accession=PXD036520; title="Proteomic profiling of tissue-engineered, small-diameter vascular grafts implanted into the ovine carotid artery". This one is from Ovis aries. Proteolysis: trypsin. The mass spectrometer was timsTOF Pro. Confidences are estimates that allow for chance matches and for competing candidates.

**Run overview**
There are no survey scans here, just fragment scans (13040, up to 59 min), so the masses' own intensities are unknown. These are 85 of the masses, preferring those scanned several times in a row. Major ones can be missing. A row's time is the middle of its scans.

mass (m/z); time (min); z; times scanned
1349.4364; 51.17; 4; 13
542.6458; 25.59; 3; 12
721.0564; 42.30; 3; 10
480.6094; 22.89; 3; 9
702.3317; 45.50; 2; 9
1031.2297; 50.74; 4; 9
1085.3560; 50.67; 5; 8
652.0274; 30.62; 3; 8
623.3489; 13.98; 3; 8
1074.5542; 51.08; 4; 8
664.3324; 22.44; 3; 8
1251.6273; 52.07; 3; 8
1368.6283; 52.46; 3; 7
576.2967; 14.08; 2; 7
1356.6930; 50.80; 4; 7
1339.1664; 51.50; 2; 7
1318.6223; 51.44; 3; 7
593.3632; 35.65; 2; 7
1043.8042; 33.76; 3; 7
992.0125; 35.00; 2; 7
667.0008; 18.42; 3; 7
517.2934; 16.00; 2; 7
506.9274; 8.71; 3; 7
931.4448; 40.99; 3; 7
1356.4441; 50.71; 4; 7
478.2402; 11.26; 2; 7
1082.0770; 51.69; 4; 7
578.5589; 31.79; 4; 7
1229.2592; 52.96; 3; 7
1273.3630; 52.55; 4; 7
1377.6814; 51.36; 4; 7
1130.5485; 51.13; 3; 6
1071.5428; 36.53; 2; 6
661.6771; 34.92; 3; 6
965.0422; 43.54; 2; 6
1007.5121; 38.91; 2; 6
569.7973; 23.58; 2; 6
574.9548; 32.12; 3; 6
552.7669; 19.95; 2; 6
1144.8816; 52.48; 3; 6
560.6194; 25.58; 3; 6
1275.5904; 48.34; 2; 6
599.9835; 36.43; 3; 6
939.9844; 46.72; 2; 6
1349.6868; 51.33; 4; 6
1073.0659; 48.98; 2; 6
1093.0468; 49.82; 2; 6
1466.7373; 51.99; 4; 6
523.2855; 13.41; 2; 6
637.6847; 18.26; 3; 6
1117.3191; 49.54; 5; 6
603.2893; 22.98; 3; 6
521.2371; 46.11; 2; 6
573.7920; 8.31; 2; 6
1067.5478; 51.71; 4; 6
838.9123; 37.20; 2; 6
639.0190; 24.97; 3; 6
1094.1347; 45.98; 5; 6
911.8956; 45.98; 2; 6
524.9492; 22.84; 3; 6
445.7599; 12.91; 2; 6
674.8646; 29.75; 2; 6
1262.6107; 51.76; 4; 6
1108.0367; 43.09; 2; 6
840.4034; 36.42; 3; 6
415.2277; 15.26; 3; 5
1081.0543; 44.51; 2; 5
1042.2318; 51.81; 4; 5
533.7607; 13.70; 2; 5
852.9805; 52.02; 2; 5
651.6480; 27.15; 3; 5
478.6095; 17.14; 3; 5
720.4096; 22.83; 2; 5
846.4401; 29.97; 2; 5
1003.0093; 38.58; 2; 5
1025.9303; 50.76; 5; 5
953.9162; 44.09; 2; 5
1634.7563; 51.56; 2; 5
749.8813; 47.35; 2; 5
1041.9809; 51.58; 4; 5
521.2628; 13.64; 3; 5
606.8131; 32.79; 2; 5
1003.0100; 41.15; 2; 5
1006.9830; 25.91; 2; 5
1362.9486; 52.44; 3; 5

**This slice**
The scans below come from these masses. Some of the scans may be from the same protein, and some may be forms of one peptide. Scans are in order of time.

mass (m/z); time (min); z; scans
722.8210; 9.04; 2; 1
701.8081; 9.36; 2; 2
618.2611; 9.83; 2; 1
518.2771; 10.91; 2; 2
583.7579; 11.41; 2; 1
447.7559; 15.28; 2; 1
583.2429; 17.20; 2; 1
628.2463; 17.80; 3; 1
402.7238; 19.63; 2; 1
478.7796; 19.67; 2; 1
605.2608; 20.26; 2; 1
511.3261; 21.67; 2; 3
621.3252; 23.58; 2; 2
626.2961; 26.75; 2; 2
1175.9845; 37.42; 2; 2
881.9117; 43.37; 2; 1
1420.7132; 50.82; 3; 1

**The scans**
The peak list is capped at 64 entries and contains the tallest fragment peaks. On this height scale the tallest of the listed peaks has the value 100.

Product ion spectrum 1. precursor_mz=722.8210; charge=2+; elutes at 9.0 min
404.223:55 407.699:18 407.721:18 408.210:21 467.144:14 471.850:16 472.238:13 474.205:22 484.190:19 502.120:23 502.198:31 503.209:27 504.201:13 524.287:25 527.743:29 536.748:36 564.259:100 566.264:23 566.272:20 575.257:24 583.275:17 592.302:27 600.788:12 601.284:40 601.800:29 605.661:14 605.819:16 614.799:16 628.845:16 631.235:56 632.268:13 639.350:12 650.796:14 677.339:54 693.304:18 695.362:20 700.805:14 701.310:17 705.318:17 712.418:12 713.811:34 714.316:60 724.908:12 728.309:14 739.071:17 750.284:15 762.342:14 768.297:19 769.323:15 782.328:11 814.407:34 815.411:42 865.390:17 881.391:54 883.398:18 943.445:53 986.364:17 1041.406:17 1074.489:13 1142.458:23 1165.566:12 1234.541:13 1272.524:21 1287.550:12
Best candidate: C[Pyro-carbamidomethyl]TKEEHLC[Carbamidomethyl]TQR
ID confidence: more likely than not
Protein: Uncharacterized protein (PARVG, A0AC11DTG9), if the peptide is right
Annotated peaks:
- y3+, 404.223
- y6++, 407.699
- a4+, 474.205
- b4-H2O+, 484.190
- b4+, 502.198
- y8-H2O++, 527.743
- y8++, 536.748
- y4+, 564.259
- y9++, 600.788
- b5+, 631.235
- y5+, 677.339
- p-H2O++, 713.811
- p-NH3++, 714.316
- b6-H2O+, 750.284
- b6+, 768.297
- y6+, 814.407
- b7+, 881.391
- y7+, 943.445
- b8+, 1041.406
- b9+, 1142.458

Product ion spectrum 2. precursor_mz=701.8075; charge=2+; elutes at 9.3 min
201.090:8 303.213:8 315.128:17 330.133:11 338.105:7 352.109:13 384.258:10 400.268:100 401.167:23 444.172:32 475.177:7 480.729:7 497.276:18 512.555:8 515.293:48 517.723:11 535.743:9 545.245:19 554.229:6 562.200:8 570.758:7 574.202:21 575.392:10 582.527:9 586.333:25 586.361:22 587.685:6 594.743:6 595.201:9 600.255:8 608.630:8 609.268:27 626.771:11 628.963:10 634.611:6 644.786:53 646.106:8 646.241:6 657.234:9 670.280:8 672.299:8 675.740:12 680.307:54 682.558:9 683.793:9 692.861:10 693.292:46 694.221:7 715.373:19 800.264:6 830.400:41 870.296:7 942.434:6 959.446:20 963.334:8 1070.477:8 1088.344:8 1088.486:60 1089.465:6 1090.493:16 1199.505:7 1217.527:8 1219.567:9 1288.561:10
Best candidate: [Carbamyl]-AAEEEDEADPKR
ID confidence: highly likely
Protein: Uncharacterized protein (A0AC11DNY8)
Annotated peaks:
- y2+, 303.213
- b3+, 315.128
- y3+, 400.268
- b4+, 444.172
- y4+, 515.293
- y9-H2O++, 535.743
- y5+, 586.333
- y10-H2O++, 600.255
- y10++, 609.268
- y11++, 644.786
- p-NH3++, 693.292
- y6+, 715.373
- y7+, 830.400
- y8+, 959.446
- y9-H2O+, 1070.477
- y9+, 1088.486
- y10-H2O+, 1199.505
- y10+, 1217.527
- y11+, 1288.561

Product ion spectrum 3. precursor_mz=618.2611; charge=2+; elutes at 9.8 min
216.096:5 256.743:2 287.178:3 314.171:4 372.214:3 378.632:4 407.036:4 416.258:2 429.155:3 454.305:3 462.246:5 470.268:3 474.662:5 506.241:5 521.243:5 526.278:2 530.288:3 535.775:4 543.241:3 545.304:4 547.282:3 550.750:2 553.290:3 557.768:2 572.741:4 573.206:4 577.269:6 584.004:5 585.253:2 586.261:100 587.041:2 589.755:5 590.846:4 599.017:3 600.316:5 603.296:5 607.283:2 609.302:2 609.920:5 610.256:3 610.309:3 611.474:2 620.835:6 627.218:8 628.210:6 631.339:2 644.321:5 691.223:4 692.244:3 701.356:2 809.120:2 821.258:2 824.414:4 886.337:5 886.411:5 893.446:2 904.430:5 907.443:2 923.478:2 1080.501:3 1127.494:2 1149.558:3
Best candidate: C[Pyro-carbamidomethyl]REM[Oxidation]DEQIR
ID confidence: about even
Protein: Nucleoporin 210 like (NUP210L, A0AC11ASQ4), if the peptide is right
Annotated peaks:
- y3+, 416.258
- b3+, 429.155
- b7++, 474.662
- y4+, 545.304
- p-CH4SO++, 586.261
- b5-CH4SO+, 627.218
- b5+, 691.223

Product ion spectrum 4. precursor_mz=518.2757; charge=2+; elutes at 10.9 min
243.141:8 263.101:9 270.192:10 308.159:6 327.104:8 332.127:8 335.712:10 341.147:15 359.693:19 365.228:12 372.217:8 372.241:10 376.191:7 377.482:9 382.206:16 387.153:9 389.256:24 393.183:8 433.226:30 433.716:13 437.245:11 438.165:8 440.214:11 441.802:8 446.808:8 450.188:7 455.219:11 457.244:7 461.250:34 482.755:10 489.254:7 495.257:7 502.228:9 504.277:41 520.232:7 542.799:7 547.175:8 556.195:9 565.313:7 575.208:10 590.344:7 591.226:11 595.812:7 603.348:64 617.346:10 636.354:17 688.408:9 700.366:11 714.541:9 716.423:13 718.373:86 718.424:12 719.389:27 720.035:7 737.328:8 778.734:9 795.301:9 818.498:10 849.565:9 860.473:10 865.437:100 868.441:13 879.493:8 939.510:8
Best candidate: AVFDVDNKK
ID confidence: almost certain
Protein: 3-oxoacid CoA-transferase 1 (OXCT1, A0AC11D224)
Annotated peaks:
- internal FD, 263.101
- y6++, 359.693
- y3+, 389.256
- y7++, 433.226
- internal VDNK, 457.244
- y8++, 482.755
- y4+, 504.277
- y5+, 603.348
- y6-H2O+, 700.366
- y6+, 718.373
- y7+, 865.437

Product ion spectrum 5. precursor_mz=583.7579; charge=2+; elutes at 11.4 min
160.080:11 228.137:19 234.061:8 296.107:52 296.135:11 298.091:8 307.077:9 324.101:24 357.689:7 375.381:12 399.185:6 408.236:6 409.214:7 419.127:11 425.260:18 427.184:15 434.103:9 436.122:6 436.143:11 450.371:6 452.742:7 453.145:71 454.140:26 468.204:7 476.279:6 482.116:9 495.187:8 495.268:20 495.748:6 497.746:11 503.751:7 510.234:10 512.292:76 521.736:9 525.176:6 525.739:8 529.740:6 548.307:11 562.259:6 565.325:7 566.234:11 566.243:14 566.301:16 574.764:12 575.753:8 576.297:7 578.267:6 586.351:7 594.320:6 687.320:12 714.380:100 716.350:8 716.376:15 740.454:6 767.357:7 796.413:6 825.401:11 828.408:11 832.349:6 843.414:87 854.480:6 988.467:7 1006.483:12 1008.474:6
Best candidate: C[Carbamidomethyl]YEMASHLR
ID confidence: almost certain
Protein: Uncharacterized protein (PFN1, A0AC11CUQ5)
Annotated peaks:
- a2+, 296.107
- internal ASH, 296.135
- b2+, 324.101
- y6++, 357.689
- y3-NH3+, 408.236
- y3+, 425.260
- b3+, 453.145
- internal YEMA, 495.187
- y4-NH3+, 495.268
- y8++, 503.751
- y4+, 512.292
- y5-H2O+, 565.325
- y5-NH3+, 566.301
- p-H2O++, 574.764
- y6+, 714.380
- y7-H2O+, 825.401
- y7+, 843.414
- y8-H2O+, 988.467
- y8+, 1006.483

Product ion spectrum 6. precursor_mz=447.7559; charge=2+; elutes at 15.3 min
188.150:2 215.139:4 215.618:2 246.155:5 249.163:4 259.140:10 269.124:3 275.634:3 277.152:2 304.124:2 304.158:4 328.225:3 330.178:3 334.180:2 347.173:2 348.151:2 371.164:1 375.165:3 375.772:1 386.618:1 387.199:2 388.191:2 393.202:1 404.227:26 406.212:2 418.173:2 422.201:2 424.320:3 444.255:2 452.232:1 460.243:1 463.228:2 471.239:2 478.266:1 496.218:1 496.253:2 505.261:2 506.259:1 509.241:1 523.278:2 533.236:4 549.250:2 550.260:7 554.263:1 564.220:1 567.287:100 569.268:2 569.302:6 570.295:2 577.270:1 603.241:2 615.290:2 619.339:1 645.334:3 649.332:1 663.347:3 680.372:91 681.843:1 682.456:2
Best candidate: TLLHAPDK
ID confidence: about even
Protein: Lysosomal-trafficking regulator (JEQ12_012861, A0A835ZR18), if the peptide is right
Annotated peaks:
- b2+, 215.139
- y4++, 215.618
- y5-NH3++, 275.634
- b3+, 328.225
- y5-NH3+, 550.260
- y5+, 567.287
- y6-NH3+, 663.347
- y6+, 680.372

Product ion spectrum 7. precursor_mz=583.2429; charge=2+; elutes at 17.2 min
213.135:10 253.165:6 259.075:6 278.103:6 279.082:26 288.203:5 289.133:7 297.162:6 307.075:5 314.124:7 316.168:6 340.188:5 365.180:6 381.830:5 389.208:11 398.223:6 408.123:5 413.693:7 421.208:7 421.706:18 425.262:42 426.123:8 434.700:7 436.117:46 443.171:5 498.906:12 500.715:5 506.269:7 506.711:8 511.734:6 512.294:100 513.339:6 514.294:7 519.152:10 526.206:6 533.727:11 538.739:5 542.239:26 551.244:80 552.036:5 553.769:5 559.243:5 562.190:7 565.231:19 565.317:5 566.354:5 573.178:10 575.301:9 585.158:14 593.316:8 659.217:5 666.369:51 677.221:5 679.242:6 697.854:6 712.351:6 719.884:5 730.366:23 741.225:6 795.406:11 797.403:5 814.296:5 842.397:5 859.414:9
Best candidate: C[Pyro-carbamidomethyl]YEM[Oxidation]ASHLR
ID confidence: more likely than not
Protein: Uncharacterized protein (PFN1, A0AC11CUQ5), if the peptide is right
Annotated peaks:
- a2+, 279.082
- y2+, 288.203
- b2+, 307.075
- a3+, 408.123
- y3+, 425.262
- b3+, 436.117
- internal M[Oxidation]ASH, 443.171
- y4+, 512.294
- b4-CH4SO+, 519.152
- p-CH4SO++, 551.244
- y5-H2O+, 565.317
- y6-CH4SO+, 666.369
- b6-CH4SO+, 677.221
- y6-H2O+, 712.351
- y6+, 730.366
- b6+, 741.225
- y7-CH4SO+, 795.406
- y7+, 859.414

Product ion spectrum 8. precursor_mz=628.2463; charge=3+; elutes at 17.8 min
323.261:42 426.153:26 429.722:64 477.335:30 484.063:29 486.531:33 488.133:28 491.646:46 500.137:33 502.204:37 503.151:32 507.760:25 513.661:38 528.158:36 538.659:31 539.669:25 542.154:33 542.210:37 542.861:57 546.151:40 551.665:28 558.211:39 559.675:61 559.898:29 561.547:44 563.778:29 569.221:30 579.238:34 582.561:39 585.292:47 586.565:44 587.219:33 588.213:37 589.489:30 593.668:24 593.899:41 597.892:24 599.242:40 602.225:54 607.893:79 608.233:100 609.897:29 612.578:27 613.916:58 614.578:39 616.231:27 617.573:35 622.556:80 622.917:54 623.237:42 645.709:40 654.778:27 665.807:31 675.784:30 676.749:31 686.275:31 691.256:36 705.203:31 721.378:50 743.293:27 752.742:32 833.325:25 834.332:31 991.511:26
Best candidate: unknown

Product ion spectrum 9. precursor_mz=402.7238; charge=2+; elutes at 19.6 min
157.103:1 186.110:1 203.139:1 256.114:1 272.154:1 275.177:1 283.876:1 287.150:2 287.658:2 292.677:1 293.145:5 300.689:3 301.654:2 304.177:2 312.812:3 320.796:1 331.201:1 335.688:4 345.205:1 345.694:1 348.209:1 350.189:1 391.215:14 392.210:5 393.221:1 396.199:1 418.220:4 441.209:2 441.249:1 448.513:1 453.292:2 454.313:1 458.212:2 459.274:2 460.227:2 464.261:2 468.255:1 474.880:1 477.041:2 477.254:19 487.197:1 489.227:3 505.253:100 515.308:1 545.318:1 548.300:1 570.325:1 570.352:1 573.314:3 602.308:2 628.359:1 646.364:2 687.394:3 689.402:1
Best candidate: SLVIC[Carbamidomethyl]GR
ID confidence: less likely
Protein: Fibulin 2 (FBLN2, A0AC11DFK7), if the peptide is right
Annotated peaks:
- y4+, 505.253
- b5+, 573.314

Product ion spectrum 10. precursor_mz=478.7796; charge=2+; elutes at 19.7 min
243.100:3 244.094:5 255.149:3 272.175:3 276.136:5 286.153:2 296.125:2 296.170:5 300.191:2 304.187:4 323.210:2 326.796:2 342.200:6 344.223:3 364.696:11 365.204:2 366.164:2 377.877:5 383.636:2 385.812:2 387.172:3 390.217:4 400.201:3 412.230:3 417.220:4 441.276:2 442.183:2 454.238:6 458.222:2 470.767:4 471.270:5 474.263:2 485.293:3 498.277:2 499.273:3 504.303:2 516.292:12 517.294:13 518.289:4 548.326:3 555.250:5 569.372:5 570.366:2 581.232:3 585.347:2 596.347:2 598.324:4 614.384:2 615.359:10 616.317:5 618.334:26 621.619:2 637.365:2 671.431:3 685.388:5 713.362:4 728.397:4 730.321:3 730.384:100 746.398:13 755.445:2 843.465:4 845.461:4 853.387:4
Best candidate: LLDVVNQR
ID confidence: almost certain
Protein: Microtubule associated monooxygenase, calponin and LIM domain containing 1 (MICAL1, A0AC11B9U7)
Annotated peaks:
- y2-NH3+, 286.153
- b3+, 342.200
- y3-NH3+, 400.201
- y3+, 417.220
- b4+, 441.276
- y4-H2O+, 498.277
- y4+, 516.292
- y5-NH3+, 598.324
- y5+, 615.359
- b6-NH3+, 637.365
- y6-NH3+, 713.362
- y6+, 730.384
- y7+, 843.465
Probably mixed in: LVQFQAPR [z=2] - y4+ 471.270, y5+ 618.334, y6+ 746.398, y7+ 845.461

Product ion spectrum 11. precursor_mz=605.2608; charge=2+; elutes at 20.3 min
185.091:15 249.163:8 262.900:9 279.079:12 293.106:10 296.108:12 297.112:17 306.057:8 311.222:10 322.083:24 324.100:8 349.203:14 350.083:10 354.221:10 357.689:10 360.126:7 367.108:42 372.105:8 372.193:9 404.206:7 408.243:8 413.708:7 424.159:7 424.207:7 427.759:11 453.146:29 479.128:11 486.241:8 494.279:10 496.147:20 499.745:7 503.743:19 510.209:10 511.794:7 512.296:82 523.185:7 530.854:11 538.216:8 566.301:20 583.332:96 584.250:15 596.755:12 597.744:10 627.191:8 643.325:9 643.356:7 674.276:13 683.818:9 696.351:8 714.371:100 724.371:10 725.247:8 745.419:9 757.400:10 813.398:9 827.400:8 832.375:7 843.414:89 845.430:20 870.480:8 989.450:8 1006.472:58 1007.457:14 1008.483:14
Against scan 5, this peptide measures about 43.01 Da heavier. The peaks in common include scan 5's y4+, y6+, y6++, y7+, y8+ and y8++. Moved by the same mass: that scan's b2+ to 367.108, b3+ to 496.147.
Best candidate: [Carbamyl]-C[Carbamidomethyl]YEMASHLR
ID confidence: highly likely
Protein: Uncharacterized protein (PFN1, A0AC11CUQ5)
Annotated peaks:
- y6++, 357.689
- b2+, 367.108
- y4-H2O+, 494.279
- b3+, 496.147
- y8++, 503.743
- y4+, 512.296
- y5-NH3+, 566.301
- y5+, 583.332
- b4+, 627.191
- y6+, 714.371
- y7+, 843.414
- y8-NH3+, 989.450
- y8+, 1006.472

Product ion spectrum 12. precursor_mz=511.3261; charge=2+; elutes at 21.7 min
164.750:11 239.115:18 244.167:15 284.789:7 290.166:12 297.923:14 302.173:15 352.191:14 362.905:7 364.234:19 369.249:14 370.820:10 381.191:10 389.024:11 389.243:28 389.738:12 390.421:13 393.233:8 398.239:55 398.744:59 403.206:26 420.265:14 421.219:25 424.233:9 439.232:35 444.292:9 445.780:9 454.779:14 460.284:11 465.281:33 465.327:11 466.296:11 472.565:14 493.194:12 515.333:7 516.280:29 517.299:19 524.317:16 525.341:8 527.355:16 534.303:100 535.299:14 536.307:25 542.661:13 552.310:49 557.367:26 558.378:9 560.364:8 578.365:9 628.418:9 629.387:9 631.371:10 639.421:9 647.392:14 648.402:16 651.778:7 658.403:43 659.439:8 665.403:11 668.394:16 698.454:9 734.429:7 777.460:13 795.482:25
Best candidate: LIHTLSLPK
ID confidence: almost certain
Protein: Uncharacterized protein (LOC101111083, A0AC11BDC5)
Annotated peaks:
- y2+, 244.167
- b3+, 364.234
- b7++, 389.738
- y7++, 398.239
- internal HTLS, 439.232
- y8-H2O++, 445.780
- y8++, 454.779
- b4+, 465.281
- y5+, 557.367
- b5-H2O+, 560.364
- b5+, 578.365
- b6-H2O+, 647.392
- y6+, 658.403
- b6+, 665.403
- y7-H2O+, 777.460
- y7+, 795.482

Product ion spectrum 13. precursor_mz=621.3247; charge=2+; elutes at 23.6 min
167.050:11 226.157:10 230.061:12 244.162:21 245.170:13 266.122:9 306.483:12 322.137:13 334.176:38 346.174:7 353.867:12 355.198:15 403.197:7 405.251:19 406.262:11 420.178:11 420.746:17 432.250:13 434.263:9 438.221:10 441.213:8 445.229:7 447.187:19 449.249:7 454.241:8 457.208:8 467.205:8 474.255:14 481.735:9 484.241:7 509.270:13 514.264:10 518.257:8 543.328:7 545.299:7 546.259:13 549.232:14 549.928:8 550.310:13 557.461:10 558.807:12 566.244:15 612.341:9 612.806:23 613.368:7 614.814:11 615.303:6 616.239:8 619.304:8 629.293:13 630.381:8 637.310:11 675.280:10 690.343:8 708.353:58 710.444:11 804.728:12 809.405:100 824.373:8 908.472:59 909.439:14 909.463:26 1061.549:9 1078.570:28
Best candidate: YGLVTYATEPK
ID confidence: almost certain
Protein: Complement C2 (JEQ12_010483, A0A835ZVB8)
Annotated peaks:
- y2-H2O+, 226.157
- y2+, 244.162
- b3+, 334.176
- y6-NH3++, 346.174
- y3-H2O+, 355.198
- y4+, 474.255
- y5+, 545.299
- p-NH3++, 612.806
- y6-H2O+, 690.343
- y6+, 708.353
- y7+, 809.405
- y8+, 908.472
- y10-NH3+, 1061.549
- y10+, 1078.570

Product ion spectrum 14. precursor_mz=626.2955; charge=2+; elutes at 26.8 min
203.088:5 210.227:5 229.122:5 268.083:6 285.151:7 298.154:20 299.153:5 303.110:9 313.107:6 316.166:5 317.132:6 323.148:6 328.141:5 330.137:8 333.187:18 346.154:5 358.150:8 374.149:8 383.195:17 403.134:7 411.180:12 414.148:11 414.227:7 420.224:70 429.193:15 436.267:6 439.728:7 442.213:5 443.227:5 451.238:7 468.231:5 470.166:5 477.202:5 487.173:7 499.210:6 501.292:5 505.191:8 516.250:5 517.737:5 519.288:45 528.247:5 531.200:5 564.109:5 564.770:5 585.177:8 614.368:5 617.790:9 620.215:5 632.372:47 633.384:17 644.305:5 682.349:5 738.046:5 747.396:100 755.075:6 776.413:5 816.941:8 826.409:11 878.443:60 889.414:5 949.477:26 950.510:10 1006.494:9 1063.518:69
Best candidate: GMGGAMDLVSSAR
ID confidence: almost certain
Protein: 3-oxoacid CoA-transferase 1 (OXCT1, A0AC11D224)
Annotated peaks:
- b4+, 303.110
- y3-NH3+, 316.166
- y3+, 333.187
- a5+, 346.154
- b5+, 374.149
- y4+, 420.224
- y8++, 439.728
- b6-H2O+, 487.173
- b6+, 505.191
- y5+, 519.288
- y6-H2O+, 614.368
- b7+, 620.215
- y6+, 632.372
- y7+, 747.396
- y8+, 878.443
- y9+, 949.477
- y10+, 1006.494
- y11+, 1063.518

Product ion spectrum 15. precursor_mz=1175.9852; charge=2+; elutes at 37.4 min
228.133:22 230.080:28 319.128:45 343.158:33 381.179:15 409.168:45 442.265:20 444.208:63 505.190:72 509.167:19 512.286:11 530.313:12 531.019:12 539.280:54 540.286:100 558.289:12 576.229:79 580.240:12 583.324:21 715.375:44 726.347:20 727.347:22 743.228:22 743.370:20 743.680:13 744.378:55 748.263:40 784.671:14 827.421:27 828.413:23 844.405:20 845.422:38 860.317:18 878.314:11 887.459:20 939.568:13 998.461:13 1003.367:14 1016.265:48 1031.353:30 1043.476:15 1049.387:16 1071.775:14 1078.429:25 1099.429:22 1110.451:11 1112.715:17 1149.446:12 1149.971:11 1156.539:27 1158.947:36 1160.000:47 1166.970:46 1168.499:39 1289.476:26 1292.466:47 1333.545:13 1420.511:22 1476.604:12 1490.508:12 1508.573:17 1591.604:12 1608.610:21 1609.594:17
Best candidate: DNLTLWTSENQGDEGDAGEGEN
ID confidence: highly likely
Protein: 14-3-3 domain-containing protein (JEQ12_004667, A0A835ZWV0)
Annotated peaks:
- b2+, 230.080
- y3+, 319.128
- b3+, 343.158
- internal NLTL, 442.265
- b4+, 444.208
- y5+, 505.190
- b5-H2O+, 539.280
- y6+, 576.229
- a6+, 715.375
- b6-NH3+, 726.347
- b6+, 743.370
- y8+, 748.263
- b7+, 844.405
- y11-H2O+, 1031.353
- b9-NH3+, 1043.476
- b10-H2O+, 1156.539
- p-H2O++, 1166.970
- y14+, 1420.511
- y15-NH3+, 1490.508
- y16+, 1608.610

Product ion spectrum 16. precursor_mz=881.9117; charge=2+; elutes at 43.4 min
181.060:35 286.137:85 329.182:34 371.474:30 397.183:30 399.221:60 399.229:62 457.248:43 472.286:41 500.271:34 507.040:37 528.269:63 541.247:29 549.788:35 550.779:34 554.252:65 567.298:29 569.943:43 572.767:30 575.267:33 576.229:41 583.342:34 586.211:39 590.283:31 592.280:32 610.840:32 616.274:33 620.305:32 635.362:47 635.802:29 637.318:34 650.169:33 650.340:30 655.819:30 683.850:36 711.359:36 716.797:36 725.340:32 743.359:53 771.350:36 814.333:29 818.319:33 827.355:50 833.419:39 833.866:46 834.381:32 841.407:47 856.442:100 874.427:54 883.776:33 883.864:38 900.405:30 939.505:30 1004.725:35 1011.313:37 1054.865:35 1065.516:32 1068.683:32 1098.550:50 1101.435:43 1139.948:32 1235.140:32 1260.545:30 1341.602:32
Best candidate: DVALESQLQNMEVTDA
ID confidence: highly likely
Protein: Serine--tRNA ligase, cytoplasmic (JEQ12_000630, A0A836ALT0)
Annotated peaks:
- b3+, 286.137
- b4+, 399.221
- a5+, 500.271
- b5+, 528.269
- b7-H2O+, 725.340
- b7+, 743.359
- b8+, 856.442
- b10+, 1098.550
- b12-NH3+, 1341.602

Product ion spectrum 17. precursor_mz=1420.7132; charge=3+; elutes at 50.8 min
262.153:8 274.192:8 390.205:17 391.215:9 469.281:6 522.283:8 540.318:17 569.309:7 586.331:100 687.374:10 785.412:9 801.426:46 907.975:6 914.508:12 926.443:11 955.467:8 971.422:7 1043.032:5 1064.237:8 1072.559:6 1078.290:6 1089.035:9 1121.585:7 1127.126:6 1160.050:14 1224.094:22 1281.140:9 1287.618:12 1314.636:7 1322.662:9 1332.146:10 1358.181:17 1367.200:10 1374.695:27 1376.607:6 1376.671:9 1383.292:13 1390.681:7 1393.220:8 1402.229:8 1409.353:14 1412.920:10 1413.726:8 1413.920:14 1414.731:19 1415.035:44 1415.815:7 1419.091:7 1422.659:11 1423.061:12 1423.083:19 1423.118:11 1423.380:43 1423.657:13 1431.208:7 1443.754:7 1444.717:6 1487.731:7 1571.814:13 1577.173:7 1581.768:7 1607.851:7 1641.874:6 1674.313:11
Best candidate: QGQIIYTWQGAQSTQDEVAASAILTAQLDEELGGTPVQSR
ID confidence: highly likely
Protein: Gelsolin (GSN, A0AC11AS51)
Annotated peaks:
- y2+, 262.153
- y3+, 390.205
- y10++, 522.283
- b5+, 540.318
- y5-NH3+, 569.309
- y5+, 586.331
- y6+, 687.374
- y8+, 801.426
- y9+, 914.508
- y20++, 1043.032
- y12+, 1287.618
- b12+, 1374.695
- p-H2O+++, 1414.731
- p-NH3+++, 1415.035
- y15-H2O+, 1581.768

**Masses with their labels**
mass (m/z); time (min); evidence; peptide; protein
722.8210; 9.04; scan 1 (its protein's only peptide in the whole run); C[Pyro-carbamidomethyl]TKEEHLC[Carbamidomethyl]TQR (uncertain); PARVG, if the peptide is right (rests on one peptide)
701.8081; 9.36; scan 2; [Carbamyl]-AAEEEDEADPKR; Uncharacterized protein (A0AC11DNY8)
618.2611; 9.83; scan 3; C[Pyro-carbamidomethyl]REM[Oxidation]DEQIR (only a guess); NUP210L, if the peptide is right
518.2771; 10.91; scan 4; AVFDVDNKK; OXCT1
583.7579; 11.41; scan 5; C[Carbamidomethyl]YEMASHLR; PFN1
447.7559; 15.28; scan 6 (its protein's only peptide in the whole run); TLLHAPDK (only a guess); Lysosomal-trafficking regulator (A0A835ZR18), if the peptide is right (rests on one peptide)
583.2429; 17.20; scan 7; C[Pyro-carbamidomethyl]YEM[Oxidation]ASHLR (uncertain); PFN1, if the peptide is right
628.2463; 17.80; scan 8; unassigned; -
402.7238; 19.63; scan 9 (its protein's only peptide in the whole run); SLVIC[Carbamidomethyl]GR (only a guess); FBLN2, if the peptide is right (rests on one peptide)
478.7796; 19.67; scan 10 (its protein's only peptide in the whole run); LLDVVNQR; MICAL1 (rests on one peptide)
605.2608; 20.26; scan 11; [Carbamyl]-C[Carbamidomethyl]YEMASHLR; PFN1
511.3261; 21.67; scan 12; LIHTLSLPK; Uncharacterized protein (A0AC11BDC5)
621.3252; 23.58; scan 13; YGLVTYATEPK; Complement C2 (A0A835ZVB8)
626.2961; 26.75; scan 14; GMGGAMDLVSSAR; OXCT1
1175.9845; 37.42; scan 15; DNLTLWTSENQGDEGDAGEGEN; 14-3-3 domain-containing protein (A0A835ZWV0)
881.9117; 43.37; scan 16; DVALESQLQNMEVTDA; Serine--tRNA ligase, cytoplasmic (A0A836ALT0)
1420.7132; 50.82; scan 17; QGQIIYTWQGAQSTQDEVAASAILTAQLDEELGGTPVQSR; GSN

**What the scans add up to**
- Scans 4 and 14: 2 peptides of 3-oxoacid CoA-transferase 1 (OXCT1, A0AC11D224). These scans cover residues 430-442 and 482-490 of its 528 residues.